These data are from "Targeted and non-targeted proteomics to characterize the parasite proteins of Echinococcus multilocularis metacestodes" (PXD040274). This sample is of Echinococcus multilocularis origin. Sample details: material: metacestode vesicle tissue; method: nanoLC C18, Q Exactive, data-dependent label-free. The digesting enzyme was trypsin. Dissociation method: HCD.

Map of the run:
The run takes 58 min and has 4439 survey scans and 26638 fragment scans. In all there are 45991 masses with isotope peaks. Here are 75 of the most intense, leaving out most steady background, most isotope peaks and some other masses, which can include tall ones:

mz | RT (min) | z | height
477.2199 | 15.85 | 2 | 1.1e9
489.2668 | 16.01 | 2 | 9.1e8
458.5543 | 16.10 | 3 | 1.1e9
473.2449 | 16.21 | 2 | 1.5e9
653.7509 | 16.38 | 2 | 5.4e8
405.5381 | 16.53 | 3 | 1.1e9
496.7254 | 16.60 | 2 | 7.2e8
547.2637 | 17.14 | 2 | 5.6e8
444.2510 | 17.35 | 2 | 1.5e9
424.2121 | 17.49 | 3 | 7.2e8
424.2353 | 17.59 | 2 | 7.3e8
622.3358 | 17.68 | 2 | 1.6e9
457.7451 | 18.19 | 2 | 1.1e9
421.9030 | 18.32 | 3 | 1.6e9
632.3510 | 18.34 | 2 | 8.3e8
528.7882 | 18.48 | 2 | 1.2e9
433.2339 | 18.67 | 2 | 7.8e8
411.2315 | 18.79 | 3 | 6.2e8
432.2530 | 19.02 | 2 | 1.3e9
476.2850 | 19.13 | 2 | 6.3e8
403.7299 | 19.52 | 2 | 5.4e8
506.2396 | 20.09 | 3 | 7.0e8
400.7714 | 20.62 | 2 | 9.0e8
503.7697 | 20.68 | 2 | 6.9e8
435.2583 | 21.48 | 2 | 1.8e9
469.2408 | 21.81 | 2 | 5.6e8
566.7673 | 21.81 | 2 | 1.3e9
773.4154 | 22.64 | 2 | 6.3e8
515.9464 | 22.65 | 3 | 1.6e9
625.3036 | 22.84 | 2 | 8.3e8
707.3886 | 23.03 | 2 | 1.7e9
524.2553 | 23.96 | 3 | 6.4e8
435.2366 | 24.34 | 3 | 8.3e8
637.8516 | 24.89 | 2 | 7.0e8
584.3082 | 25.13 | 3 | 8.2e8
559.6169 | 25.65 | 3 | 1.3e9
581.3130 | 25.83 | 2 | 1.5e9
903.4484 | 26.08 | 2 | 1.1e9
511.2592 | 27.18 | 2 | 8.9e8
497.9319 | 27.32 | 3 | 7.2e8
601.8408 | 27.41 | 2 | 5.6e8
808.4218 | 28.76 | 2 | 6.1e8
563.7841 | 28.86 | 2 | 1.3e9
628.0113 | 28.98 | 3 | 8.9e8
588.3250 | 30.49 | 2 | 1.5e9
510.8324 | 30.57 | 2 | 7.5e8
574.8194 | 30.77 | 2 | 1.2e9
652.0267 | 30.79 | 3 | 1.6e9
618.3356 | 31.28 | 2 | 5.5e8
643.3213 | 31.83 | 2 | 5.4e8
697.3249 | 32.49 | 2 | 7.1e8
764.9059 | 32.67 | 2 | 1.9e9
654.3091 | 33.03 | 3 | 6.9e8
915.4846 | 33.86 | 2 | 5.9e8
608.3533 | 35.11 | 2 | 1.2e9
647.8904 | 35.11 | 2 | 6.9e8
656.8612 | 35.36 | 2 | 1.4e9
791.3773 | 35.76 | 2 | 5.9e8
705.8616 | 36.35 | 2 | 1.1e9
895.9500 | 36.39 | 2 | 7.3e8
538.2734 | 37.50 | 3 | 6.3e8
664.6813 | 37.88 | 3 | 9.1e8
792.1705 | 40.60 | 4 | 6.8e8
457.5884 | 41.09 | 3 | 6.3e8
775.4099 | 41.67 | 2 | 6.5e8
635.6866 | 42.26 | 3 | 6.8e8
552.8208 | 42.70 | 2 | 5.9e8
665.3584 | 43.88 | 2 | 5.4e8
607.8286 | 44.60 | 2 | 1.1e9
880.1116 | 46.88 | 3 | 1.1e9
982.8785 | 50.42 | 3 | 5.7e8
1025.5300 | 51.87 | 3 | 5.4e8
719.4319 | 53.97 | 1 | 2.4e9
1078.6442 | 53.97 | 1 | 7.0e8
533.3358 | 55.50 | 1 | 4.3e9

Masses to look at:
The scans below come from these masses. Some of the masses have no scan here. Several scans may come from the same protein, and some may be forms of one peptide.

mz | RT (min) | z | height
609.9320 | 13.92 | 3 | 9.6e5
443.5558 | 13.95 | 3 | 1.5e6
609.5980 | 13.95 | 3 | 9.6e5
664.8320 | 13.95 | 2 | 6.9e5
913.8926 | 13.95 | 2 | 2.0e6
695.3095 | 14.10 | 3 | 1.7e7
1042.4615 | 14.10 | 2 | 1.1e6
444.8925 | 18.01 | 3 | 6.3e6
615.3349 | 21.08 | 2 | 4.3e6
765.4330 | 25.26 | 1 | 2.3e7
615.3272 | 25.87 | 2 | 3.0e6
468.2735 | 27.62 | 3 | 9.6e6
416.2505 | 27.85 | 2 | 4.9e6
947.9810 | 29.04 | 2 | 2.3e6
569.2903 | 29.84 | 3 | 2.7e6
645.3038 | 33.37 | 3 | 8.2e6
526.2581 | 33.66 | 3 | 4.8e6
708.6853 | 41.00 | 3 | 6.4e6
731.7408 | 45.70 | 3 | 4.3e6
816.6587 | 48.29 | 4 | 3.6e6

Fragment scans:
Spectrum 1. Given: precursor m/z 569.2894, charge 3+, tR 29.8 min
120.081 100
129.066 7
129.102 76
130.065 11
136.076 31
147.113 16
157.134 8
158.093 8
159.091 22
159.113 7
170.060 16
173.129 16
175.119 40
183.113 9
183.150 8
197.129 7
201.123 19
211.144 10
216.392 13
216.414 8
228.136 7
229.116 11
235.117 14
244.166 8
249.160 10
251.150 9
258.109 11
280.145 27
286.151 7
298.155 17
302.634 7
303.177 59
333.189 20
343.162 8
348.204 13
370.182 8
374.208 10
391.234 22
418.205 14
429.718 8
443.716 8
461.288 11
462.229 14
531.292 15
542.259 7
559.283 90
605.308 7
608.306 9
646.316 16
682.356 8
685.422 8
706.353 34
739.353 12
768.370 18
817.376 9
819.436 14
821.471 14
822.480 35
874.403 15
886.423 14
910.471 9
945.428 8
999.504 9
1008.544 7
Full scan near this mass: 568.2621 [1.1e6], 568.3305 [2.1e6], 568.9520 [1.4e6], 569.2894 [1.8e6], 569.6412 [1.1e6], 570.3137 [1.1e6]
Interpretation: KEHVNMFIFPEGTR as its M+1 isotope - 99%
Assignments: 175.119 = y_1, 333.189 = y_3, 462.229 = y_4, 559.283 = y_5, 280.145 = y_5^2, 706.353 = y_6, 819.436 = y_7, 739.353 = b_6, 370.182 = b_6^2, 886.423 = b_7, 443.716 = b_7^2, 999.504 = b_8, 158.093 = y_1-NH3, 542.259 = y_5-NH3, 120.081 = F immonium

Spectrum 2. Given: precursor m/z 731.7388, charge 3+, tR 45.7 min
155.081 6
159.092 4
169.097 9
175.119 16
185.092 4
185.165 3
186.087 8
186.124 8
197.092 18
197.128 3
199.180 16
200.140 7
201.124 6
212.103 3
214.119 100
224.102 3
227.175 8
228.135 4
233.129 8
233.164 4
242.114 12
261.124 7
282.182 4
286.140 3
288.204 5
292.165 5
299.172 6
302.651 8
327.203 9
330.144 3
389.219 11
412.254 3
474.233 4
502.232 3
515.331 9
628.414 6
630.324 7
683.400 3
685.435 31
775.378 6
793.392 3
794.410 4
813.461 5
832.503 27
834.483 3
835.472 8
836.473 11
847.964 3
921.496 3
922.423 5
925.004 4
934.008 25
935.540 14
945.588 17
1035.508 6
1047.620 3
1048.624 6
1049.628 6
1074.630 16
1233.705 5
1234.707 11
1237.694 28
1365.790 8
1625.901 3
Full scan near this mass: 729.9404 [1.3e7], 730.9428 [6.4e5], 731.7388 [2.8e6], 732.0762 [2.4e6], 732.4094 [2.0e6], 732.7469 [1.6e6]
Interpretation: VNLPGSPYKYELFGLNLLR - 99%
Assignments: 175.119 = y_1, 288.204 = y_2, 515.331 = y_4, 628.414 = y_5, 685.435 = y_6, 832.503 = y_7, 945.588 = y_8, 1074.630 = y_9, 1237.694 = y_10, 1365.790 = y_11, 683.400 = y_11^2, 1625.901 = y_13, 813.461 = y_13^2, 934.008 = y_16^2, 214.119 = b_2, 327.203 = b_3, 847.964 = y_14-H2O^2, 925.004 = y_16-H2O^2, 197.092 = b_2-NH3, 186.124 = a_2, 155.081 = int(PG), 185.092 = int(SP), 199.180 = int(LL-CO), 200.140 = int(NL-CO), 224.102 = int(PGS-H2O), 227.175 = int(LL), 228.135 = int(NL), 233.129 = int(PY-CO), 242.114 = int(PGS), 261.124 = int(PY), 292.165 = int(YK), 389.219 = int(PYK), 502.232 = int(PGSPY), 630.324 = int(PGSPYK), 794.410 = int(PYKYEL)

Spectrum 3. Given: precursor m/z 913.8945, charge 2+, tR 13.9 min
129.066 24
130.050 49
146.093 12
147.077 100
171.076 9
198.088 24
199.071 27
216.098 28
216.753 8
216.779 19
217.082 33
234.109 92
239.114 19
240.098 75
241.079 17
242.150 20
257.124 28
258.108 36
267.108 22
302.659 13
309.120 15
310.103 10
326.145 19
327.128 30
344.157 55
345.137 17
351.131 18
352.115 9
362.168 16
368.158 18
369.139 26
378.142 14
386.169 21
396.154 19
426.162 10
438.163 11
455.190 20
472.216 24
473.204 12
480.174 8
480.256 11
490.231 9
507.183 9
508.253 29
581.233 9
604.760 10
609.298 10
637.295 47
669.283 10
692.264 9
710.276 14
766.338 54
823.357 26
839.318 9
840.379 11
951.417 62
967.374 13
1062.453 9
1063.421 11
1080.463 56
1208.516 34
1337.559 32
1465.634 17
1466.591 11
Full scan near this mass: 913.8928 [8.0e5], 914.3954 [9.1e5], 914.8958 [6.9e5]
Interpretation: LQEHEEGQEQEQQSQ - 99%
Assignments: 147.077 = y_1, 234.109 = y_2, 362.168 = y_3, 490.231 = y_4, 242.150 = b_2, 508.253 = b_4, 637.295 = b_5, 766.338 = b_6, 823.357 = b_7, 951.417 = b_8, 1080.463 = b_9, 1208.516 = b_10, 604.760 = b_10^2, 1337.559 = b_11, 669.283 = b_11^2, 1465.634 = b_12, 129.066 = y_1-H2O, 130.050 = y_1-NH3, 216.098 = y_2-H2O, 217.082 = y_2-NH3, 344.157 = y_3-H2O, 345.137 = y_3-NH3, 472.216 = y_4-H2O, 473.204 = y_4-NH3, 1062.453 = b_9-H2O, 1063.421 = b_9-NH3, 480.256 = a_4, 609.298 = a_5, 239.114 = int(EH-CO), 240.098 = int(QE-H2O), 257.124 = int(QQ), 258.108 = int(QE), 267.108 = int(EH), 368.158 = int(QEQ-H2O), 378.142 = int(EHE-H2O), 386.169 = int(QEQ), 396.154 = int(EHE)

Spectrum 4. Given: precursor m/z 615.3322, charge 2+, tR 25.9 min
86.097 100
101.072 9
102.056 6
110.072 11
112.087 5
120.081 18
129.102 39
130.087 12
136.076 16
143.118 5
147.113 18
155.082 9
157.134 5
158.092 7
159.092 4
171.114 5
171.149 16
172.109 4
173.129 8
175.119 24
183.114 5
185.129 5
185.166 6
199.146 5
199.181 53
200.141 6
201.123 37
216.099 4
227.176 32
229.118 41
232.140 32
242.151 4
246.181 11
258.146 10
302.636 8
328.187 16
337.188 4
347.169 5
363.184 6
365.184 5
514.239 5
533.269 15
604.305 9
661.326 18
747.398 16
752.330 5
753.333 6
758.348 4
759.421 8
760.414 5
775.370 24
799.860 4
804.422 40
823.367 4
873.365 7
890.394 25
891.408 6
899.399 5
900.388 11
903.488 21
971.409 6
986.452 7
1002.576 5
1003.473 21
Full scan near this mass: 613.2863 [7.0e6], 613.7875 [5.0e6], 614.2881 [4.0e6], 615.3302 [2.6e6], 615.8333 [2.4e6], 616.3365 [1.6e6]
Interpretation: LLLDNGASVDGR - 90%
Assignments: 175.119 = y_1, 232.140 = y_2, 347.169 = y_3, 533.269 = y_5, 604.305 = y_6, 661.326 = y_7, 775.370 = y_8, 890.394 = y_9, 1003.473 = y_10, 227.176 = b_2, 158.092 = y_1-NH3, 758.348 = y_8-NH3, 873.365 = y_9-NH3, 986.452 = y_10-NH3, 199.181 = a_2, 201.123 = int(LD-CO), 216.099 = int(GAS), 229.118 = int(LD), 258.146 = int(ASV), 86.097 = L/I immonium, 112.087 = R-NH3 immonium

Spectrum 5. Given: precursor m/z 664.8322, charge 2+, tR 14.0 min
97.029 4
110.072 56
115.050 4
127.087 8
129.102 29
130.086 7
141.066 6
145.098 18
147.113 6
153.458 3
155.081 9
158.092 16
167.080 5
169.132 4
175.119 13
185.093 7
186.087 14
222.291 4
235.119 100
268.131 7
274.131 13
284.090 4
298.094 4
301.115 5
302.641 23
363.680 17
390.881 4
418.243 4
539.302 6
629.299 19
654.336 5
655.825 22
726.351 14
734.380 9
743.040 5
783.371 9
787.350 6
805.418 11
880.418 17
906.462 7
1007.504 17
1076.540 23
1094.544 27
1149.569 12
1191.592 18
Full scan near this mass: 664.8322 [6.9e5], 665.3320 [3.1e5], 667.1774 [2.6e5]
Interpretation: HPSTTASVNSATR - 99%
Assignments: 175.119 = y_1, 734.380 = y_7, 805.418 = y_8, 906.462 = y_9, 1007.504 = y_10, 1094.544 = y_11, 1191.592 = y_12, 235.119 = b_2, 158.092 = y_1-NH3, 1076.540 = y_11-H2O, 655.825 = precursor-H2O^2, 167.080 = int(PS-H2O), 185.093 = int(PS), 110.072 = H immonium

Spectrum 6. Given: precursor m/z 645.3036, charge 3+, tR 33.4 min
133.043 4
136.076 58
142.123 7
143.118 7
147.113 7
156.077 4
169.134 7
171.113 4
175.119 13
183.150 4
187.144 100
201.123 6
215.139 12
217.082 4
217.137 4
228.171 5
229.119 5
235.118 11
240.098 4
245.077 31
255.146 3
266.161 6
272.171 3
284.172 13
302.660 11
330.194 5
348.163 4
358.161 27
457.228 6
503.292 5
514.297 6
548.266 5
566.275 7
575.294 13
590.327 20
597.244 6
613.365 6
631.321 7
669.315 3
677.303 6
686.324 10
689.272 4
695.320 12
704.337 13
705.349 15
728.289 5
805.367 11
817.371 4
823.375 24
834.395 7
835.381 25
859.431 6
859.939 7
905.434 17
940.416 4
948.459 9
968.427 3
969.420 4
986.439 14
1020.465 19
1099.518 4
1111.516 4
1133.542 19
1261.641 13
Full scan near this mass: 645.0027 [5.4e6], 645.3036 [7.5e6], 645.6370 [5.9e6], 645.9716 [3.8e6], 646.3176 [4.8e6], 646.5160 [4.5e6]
Interpretation: HPLSMEQYLMEGSFHK - 99%
Assignments: 147.113 = y_1, 284.172 = y_2, 575.294 = y_5, 704.337 = y_6, 835.381 = y_7, 948.459 = y_8, 1111.516 = y_9, 235.118 = b_2, 566.275 = b_5, 695.320 = b_6, 348.163 = b_6^2, 823.375 = b_7, 986.439 = b_8, 1099.518 = b_9, 266.161 = y_2-H2O, 686.324 = y_6-H2O, 817.371 = y_7-H2O, 330.194 = b_3-H2O, 548.266 = b_5-H2O, 677.303 = b_6-H2O, 805.367 = b_7-H2O, 968.427 = b_8-H2O, 969.420 = b_8-NH3, 136.076 = Y immonium
Probable co-eluting peptide: TIDELVKLDAEDSSLQR, 3+, precursor 644.67. Ions: 175.119 = y_1, 215.139 = b_2, 503.292 = y_4, 590.327 = y_5, 705.349 = y_6, 834.395 = y_7, 905.434 = y_8, 1020.465 = y_9, 1133.542 = y_10, 1261.641 = y_11

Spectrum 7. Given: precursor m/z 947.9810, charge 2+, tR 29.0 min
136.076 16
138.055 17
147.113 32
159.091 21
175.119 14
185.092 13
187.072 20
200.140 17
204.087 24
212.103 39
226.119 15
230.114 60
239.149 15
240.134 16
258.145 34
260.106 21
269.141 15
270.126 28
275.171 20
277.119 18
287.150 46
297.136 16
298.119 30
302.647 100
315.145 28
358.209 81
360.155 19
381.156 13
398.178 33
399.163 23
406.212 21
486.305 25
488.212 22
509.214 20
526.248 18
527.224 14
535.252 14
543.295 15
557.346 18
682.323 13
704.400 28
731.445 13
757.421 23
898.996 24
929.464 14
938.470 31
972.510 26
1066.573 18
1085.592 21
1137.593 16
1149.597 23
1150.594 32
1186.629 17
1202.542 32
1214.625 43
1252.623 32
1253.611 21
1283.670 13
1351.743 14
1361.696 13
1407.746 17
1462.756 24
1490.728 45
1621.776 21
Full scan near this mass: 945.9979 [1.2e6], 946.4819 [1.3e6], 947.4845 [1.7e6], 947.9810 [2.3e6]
Interpretation: QWTQVN(deam)GNYVFAKPNK - 85%
Assignments: 147.113 = y_1, 358.209 = y_3, 486.305 = y_4, 557.346 = y_5, 704.400 = y_6, 1137.593 = y_10, 1252.623 = y_11, 315.145 = b_2, 1462.756 = y_13-NH3, 297.136 = b_2-H2O, 298.119 = b_2-NH3, 398.178 = b_3-H2O, 399.163 = b_3-NH3, 526.248 = b_4-H2O, 527.224 = b_4-NH3, 287.150 = a_2, 136.076 = Y immonium, 159.091 = W immonium

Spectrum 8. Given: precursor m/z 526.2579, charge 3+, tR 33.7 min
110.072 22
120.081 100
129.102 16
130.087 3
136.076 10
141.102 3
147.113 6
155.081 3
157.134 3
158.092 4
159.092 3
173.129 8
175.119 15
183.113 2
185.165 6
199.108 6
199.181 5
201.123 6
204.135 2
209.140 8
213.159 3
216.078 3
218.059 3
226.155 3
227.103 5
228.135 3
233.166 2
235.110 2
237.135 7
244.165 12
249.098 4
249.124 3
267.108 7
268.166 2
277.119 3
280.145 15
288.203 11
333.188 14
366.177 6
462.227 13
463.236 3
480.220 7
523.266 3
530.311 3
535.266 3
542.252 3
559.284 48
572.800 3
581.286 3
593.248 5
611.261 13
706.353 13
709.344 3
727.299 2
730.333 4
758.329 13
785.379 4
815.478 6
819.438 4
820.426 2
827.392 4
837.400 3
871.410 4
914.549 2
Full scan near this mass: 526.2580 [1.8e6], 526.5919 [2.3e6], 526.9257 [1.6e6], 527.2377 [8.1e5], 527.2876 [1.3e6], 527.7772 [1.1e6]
Interpretation: EHVNMFIFPEGTR - 99%
Assignments: 175.119 = y_1, 333.188 = y_3, 462.227 = y_4, 559.284 = y_5, 280.145 = y_5^2, 706.353 = y_6, 819.438 = y_7, 267.108 = b_2, 366.177 = b_3, 480.220 = b_4, 611.261 = b_5, 758.329 = b_6, 871.410 = b_7, 158.092 = y_1-NH3, 542.252 = y_5-NH3, 249.098 = b_2-H2O, 593.248 = b_5-H2O, 730.333 = a_6, 199.108 = int(PE-CO), 209.140 = int(HV-CO), 227.103 = int(PE), 237.135 = int(HV), 110.072 = H immonium, 120.081 = F immonium

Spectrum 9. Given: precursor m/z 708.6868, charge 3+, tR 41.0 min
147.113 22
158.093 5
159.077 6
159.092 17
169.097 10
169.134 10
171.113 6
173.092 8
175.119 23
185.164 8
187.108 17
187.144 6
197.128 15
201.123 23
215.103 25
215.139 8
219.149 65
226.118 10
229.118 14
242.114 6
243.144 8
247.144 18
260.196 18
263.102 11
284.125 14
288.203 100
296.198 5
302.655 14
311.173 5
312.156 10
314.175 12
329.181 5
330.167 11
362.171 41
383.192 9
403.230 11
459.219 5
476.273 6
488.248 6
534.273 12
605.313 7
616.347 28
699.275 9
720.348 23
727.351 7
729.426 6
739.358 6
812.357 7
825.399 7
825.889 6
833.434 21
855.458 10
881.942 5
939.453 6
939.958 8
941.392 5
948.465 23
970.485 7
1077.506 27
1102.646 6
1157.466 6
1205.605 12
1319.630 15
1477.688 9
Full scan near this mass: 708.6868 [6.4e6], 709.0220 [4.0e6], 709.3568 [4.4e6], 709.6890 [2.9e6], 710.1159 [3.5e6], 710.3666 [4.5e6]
Interpretation: VFDLTASANKEDLWMDLR - 99%
Assignments: 175.119 = y_1, 288.203 = y_2, 403.230 = y_3, 534.273 = y_4, 720.348 = y_5, 833.434 = y_6, 948.465 = y_7, 1077.506 = y_8, 1205.605 = y_9, 1319.630 = y_10, 739.358 = y_12^2, 825.399 = y_14^2, 881.942 = y_15^2, 939.453 = y_16^2, 247.144 = b_2, 362.171 = b_3, 158.093 = y_1-NH3, 219.149 = a_2, 159.077 = int(AS), 173.092 = int(TA), 187.144 = int(LT-CO), 197.128 = int(LT-H2O), 201.123 = int(DL-CO), 215.139 = int(LT), 229.118 = int(DL), 243.144 = int(NK), 263.102 = int(FD), 312.156 = int(DLT-H2O), 330.167 = int(DLT), 159.092 = W immonium, 939.958 = y_16^2+i

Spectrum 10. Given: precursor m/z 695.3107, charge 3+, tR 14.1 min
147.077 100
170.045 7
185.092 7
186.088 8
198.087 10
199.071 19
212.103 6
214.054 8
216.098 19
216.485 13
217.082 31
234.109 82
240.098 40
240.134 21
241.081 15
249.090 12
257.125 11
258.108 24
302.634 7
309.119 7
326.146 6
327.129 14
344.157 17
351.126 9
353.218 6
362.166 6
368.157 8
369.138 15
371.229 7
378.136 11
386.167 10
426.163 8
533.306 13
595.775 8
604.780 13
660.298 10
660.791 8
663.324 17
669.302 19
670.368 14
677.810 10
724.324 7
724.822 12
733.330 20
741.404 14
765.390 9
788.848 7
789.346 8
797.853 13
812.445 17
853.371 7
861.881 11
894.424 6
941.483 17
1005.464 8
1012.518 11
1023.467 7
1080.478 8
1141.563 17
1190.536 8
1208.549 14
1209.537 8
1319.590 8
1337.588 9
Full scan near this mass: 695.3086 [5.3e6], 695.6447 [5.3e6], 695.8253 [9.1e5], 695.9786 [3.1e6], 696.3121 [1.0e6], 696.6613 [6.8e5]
Against scan 3, the neutral mass is about 257.14 Da heavier. Shared peaks include that scan's y_1, y_2 and y_3. Shifted by that mass: scan 3's b_4 to 765.390 (b_6 here), b_5 to 894.424 (b_7 here), b_6 to 1023.467 (b_8 here), b_8 to 1208.549 (b_10 here), b_9 to 1337.588 (b_11 here).
Interpretation: EKLQEHEEGQEQEQQSQ - 99%
Assignments: 147.077 = y_1, 234.109 = y_2, 362.166 = y_3, 371.229 = b_3, 765.390 = b_6, 894.424 = b_7, 1023.467 = b_8, 1208.549 = b_10, 604.780 = b_10^2, 1337.588 = b_11, 669.302 = b_11^2, 733.330 = b_12^2, 797.853 = b_13^2, 861.881 = b_14^2, 216.098 = y_2-H2O, 217.082 = y_2-NH3, 344.157 = y_3-H2O, 240.134 = b_2-H2O, 353.218 = b_3-H2O, 1005.464 = b_8-H2O, 1190.536 = b_10-H2O, 595.775 = b_10-H2O^2, 1319.590 = b_11-H2O, 660.298 = b_11-H2O^2, 660.791 = b_11-NH3^2, 724.324 = b_12-H2O^2, 724.822 = b_12-NH3^2, 788.848 = b_13-H2O^2, 789.346 = b_13-NH3^2, 853.371 = b_14-NH3^2, 186.088 = int(GQ), 240.098 = int(QE-H2O), 257.125 = int(QQ), 258.108 = int(QE), 368.157 = int(QEQ-H2O), 386.167 = int(QEQ)
Probable co-eluting peptide: TM(ox)EAEAAHGTVTR, 2+, precursor 695.33. Ions: 249.090 = b_2, 378.136 = b_3, 533.306 = y_5, 741.404 = y_7, 941.483 = y_9, 1012.518 = y_10, 1141.563 = y_11

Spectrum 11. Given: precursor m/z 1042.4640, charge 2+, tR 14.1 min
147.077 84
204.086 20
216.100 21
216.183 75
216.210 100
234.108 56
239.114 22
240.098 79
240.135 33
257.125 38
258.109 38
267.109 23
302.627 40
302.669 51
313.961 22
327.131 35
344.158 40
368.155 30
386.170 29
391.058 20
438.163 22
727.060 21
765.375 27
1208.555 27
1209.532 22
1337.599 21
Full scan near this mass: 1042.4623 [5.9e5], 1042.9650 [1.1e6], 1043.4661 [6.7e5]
The same neutral mass as scan 10, in a different charge state and at about the same time. Recurring here: that scan's b_10, b_11, y_1 and y_2.
Interpretation: EKLQEHEEGQEQEQQSQ - 90%
Assignments: 147.077 = y_1, 234.108 = y_2, 1208.555 = b_10, 1337.599 = b_11, 216.100 = y_2-H2O, 344.158 = y_3-H2O, 240.135 = b_2-H2O, 368.155 = int(QEQ-H2O), 386.170 = int(QEQ)

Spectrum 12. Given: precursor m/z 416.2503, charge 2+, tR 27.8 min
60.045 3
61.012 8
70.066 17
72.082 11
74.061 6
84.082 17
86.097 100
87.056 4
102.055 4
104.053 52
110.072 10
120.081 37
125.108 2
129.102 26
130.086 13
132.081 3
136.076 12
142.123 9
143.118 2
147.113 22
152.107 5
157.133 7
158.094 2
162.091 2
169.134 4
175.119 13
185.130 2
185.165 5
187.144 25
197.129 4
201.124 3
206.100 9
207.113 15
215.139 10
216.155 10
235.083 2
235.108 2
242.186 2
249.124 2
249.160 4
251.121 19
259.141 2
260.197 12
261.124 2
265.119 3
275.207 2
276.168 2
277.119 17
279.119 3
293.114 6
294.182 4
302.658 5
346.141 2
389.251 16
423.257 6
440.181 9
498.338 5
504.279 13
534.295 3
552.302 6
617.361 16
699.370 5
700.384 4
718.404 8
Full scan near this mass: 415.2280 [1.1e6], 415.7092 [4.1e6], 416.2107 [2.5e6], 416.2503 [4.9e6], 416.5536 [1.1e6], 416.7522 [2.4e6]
Interpretation: LTLDLTR - 99%
Assignments: 175.119 = y_1, 276.168 = y_2, 389.251 = y_3, 504.279 = y_4, 617.361 = y_5, 718.404 = y_6, 215.139 = b_2, 158.094 = y_1-NH3, 259.141 = y_2-NH3, 197.129 = b_2-H2O, 187.144 = a_2, 74.061 = T immonium, 86.097 = L/I immonium

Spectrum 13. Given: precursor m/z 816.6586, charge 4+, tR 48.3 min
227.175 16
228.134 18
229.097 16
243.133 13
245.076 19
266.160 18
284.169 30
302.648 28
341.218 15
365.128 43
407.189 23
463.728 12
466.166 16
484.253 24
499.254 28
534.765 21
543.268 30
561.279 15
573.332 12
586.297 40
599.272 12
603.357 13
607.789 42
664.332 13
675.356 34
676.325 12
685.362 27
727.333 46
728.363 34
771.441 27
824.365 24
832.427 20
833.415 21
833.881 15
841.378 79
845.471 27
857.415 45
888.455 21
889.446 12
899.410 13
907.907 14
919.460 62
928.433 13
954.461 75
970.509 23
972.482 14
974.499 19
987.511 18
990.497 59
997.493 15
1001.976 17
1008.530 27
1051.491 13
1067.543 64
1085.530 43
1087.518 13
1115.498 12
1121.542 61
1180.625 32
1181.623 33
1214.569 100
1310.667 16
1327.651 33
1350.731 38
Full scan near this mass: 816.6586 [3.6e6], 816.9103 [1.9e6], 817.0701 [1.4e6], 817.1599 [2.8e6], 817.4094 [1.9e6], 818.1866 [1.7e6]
Interpretation: C(cam)GFTPLHLAALEGNSDMVGLLLLNGADAEHK - 99%
Assignments: 284.169 = y_2, 484.253 = y_4, 599.272 = y_5, 727.333 = y_7, 841.378 = y_8, 954.461 = y_9, 1067.543 = y_10, 1180.625 = y_11, 1350.731 = y_13, 365.128 = b_3, 676.325 = b_6, 407.189 = b_7^2, 463.728 = b_8^2, 997.493 = b_9, 499.254 = b_9^2, 534.765 = b_10^2, 1181.623 = b_11, 1310.667 = b_12, 907.907 = b_17^2, 266.160 = y_2-H2O, 824.365 = y_8-NH3, 833.881 = b_16-NH3^2, 899.410 = b_17-NH3^2, 341.218 = int(LLN), 603.357 = int(PLHLAA)
Probable co-eluting peptide: RPMTLEELDEIMASFVSHSQK, 3+, precursor 816.73. Ions: 586.297 = y_5, 685.362 = y_6, 832.427 = y_7, 857.415 = b_7, 919.460 = y_8, 990.497 = y_9, 1085.530 = b_9, 1121.542 = y_10, 1214.569 = b_10, 1327.651 = b_11

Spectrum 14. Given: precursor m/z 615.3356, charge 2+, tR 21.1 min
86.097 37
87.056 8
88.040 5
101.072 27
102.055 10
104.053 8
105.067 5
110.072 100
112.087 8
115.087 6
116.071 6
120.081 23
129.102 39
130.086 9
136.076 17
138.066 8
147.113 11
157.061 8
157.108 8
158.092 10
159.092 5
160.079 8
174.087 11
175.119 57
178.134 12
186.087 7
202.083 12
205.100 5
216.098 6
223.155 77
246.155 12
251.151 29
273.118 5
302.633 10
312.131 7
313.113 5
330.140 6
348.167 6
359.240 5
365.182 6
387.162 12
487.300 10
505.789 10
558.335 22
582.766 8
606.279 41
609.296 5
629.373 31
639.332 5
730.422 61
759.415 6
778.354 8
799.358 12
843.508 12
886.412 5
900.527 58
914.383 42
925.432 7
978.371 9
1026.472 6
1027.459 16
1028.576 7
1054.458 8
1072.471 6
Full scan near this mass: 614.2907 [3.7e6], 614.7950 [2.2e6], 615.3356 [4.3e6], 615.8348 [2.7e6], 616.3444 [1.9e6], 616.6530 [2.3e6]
Interpretation: NSQGLTAAQIAR - 99%
Assignments: 175.119 = y_1, 246.155 = y_2, 359.240 = y_3, 487.300 = y_4, 558.335 = y_5, 629.373 = y_6, 730.422 = y_7, 843.508 = y_8, 900.527 = y_9, 1028.576 = y_10, 202.083 = b_2, 330.140 = b_3, 387.162 = b_4, 157.108 = y_1-H2O, 158.092 = y_1-NH3, 505.789 = y_10-H2O^2, 312.131 = b_3-H2O, 313.113 = b_3-NH3, 87.056 = a_1, 174.087 = a_2, 273.118 = int(SQG), 86.097 = L/I immonium, 101.072 = Q immonium, 112.087 = R-NH3 immonium

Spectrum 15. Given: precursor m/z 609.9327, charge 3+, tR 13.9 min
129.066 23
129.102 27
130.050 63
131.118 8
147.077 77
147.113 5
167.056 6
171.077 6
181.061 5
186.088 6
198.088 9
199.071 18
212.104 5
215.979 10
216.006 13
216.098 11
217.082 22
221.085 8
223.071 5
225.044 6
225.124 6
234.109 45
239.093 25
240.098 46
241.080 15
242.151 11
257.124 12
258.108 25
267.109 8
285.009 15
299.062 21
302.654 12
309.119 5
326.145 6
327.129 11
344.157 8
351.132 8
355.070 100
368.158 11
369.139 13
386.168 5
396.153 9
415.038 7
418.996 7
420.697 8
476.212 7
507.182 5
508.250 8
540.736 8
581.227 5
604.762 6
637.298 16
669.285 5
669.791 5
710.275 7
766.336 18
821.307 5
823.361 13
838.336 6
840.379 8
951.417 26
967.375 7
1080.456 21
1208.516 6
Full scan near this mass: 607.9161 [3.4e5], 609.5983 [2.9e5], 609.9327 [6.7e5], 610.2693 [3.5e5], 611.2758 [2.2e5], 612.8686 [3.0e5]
Interpretation: LQEHEEGQEQEQQSQ as its M+1 isotope - 99%
Assignments: 147.077 = y_1, 234.109 = y_2, 242.151 = b_2, 508.250 = b_4, 637.298 = b_5, 766.336 = b_6, 823.361 = b_7, 951.417 = b_8, 476.212 = b_8^2, 1080.456 = b_9, 540.736 = b_9^2, 1208.516 = b_10, 604.762 = b_10^2, 669.285 = b_11^2, 129.066 = y_1-H2O, 130.050 = y_1-NH3, 216.098 = y_2-H2O, 217.082 = y_2-NH3, 344.157 = y_3-H2O, 225.124 = b_2-NH3, 368.158 = int(QEQ-H2O), 386.168 = int(QEQ), 396.153 = int(EHE), 669.791 = b_11^2+i

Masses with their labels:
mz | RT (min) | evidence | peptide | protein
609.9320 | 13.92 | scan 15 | LQEHEEGQEQEQQSQ as its M+1 isotope | 1-acylglycerol-3-phosphate O-acyltransferase (A0A087W1R3)
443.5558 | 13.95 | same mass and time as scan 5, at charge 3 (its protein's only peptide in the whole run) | HPSTTASVNSATR | Phosphofurin acidic cluster sorting protein (A0A087VZ08) (rests on one peptide)
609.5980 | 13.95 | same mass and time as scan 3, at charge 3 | LQEHEEGQEQEQQSQ | 1-acylglycerol-3-phosphate O-acyltransferase (A0A087W1R3)
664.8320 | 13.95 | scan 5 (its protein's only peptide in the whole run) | HPSTTASVNSATR | Phosphofurin acidic cluster sorting protein (A0A087VZ08) (rests on one peptide)
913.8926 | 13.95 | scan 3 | LQEHEEGQEQEQQSQ | 1-acylglycerol-3-phosphate O-acyltransferase (A0A087W1R3)
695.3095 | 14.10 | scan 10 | EKLQEHEEGQEQEQQSQ | 1-acylglycerol-3-phosphate O-acyltransferase (A0A087W1R3)
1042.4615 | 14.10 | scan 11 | EKLQEHEEGQEQEQQSQ | 1-acylglycerol-3-phosphate O-acyltransferase (A0A087W1R3)
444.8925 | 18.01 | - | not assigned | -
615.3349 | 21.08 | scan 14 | NSQGLTAAQIAR | Ankyrin (A0A068Y9K1)
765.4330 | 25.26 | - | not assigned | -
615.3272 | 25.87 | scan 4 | LLLDNGASVDGR | Ankyrin (A0A068Y9K1)
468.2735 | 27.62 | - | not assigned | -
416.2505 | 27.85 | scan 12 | LTLDLTR | 26S proteasome non-ATPase regulatory subunit 8 (A0A068YAU3)
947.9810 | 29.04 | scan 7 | QWTQVN(deam)GNYVFAKPNK | 26S proteasome non-ATPase regulatory subunit 8 (A0A068YAU3)
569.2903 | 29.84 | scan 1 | KEHVNMFIFPEGTR as its M+1 isotope | 1-acylglycerol-3-phosphate O-acyltransferase (A0A087W1R3)
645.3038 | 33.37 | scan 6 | HPLSMEQYLMEGSFHK | 26S proteasome non-ATPase regulatory subunit 8 (A0A068YAU3)
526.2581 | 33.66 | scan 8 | EHVNMFIFPEGTR | 1-acylglycerol-3-phosphate O-acyltransferase (A0A087W1R3)
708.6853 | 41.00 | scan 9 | VFDLTASANKEDLWMDLR | 1-acylglycerol-3-phosphate O-acyltransferase (A0A087W1R3)
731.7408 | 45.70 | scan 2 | VNLPGSPYKYELFGLNLLR | 26S proteasome non-ATPase regulatory subunit 8 (A0A068YAU3)
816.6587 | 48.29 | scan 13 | C(cam)GFTPLHLAALEGNSDMVGLLLLNGADAEHK | Ankyrin (A0A068Y9K1)

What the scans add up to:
- Scans 1, 3, 8, 9, 10, 11 and 15: 5 peptides of 1-acylglycerol-3-phosphate O-acyltransferase (EmuJ_000234000, A0A087W1R3). These scans cover residues 162-175, 255-272 and 275-291 of its 291 residues.
- Scans 2, 6, 7 and 12: 4 peptides of 26S proteasome non-ATPase regulatory subunit 8 (EmuJ_000795500, A0A068YAU3). These scans cover residues 32-38, 93-111, 141-156 and 220-235 of its 261 residues.
- Scans 4, 13 and 14: 3 peptides of Ankyrin (A0A068Y9K1). These scans cover residues 264-275, 647-677 and 778-789 of its 1925 residues.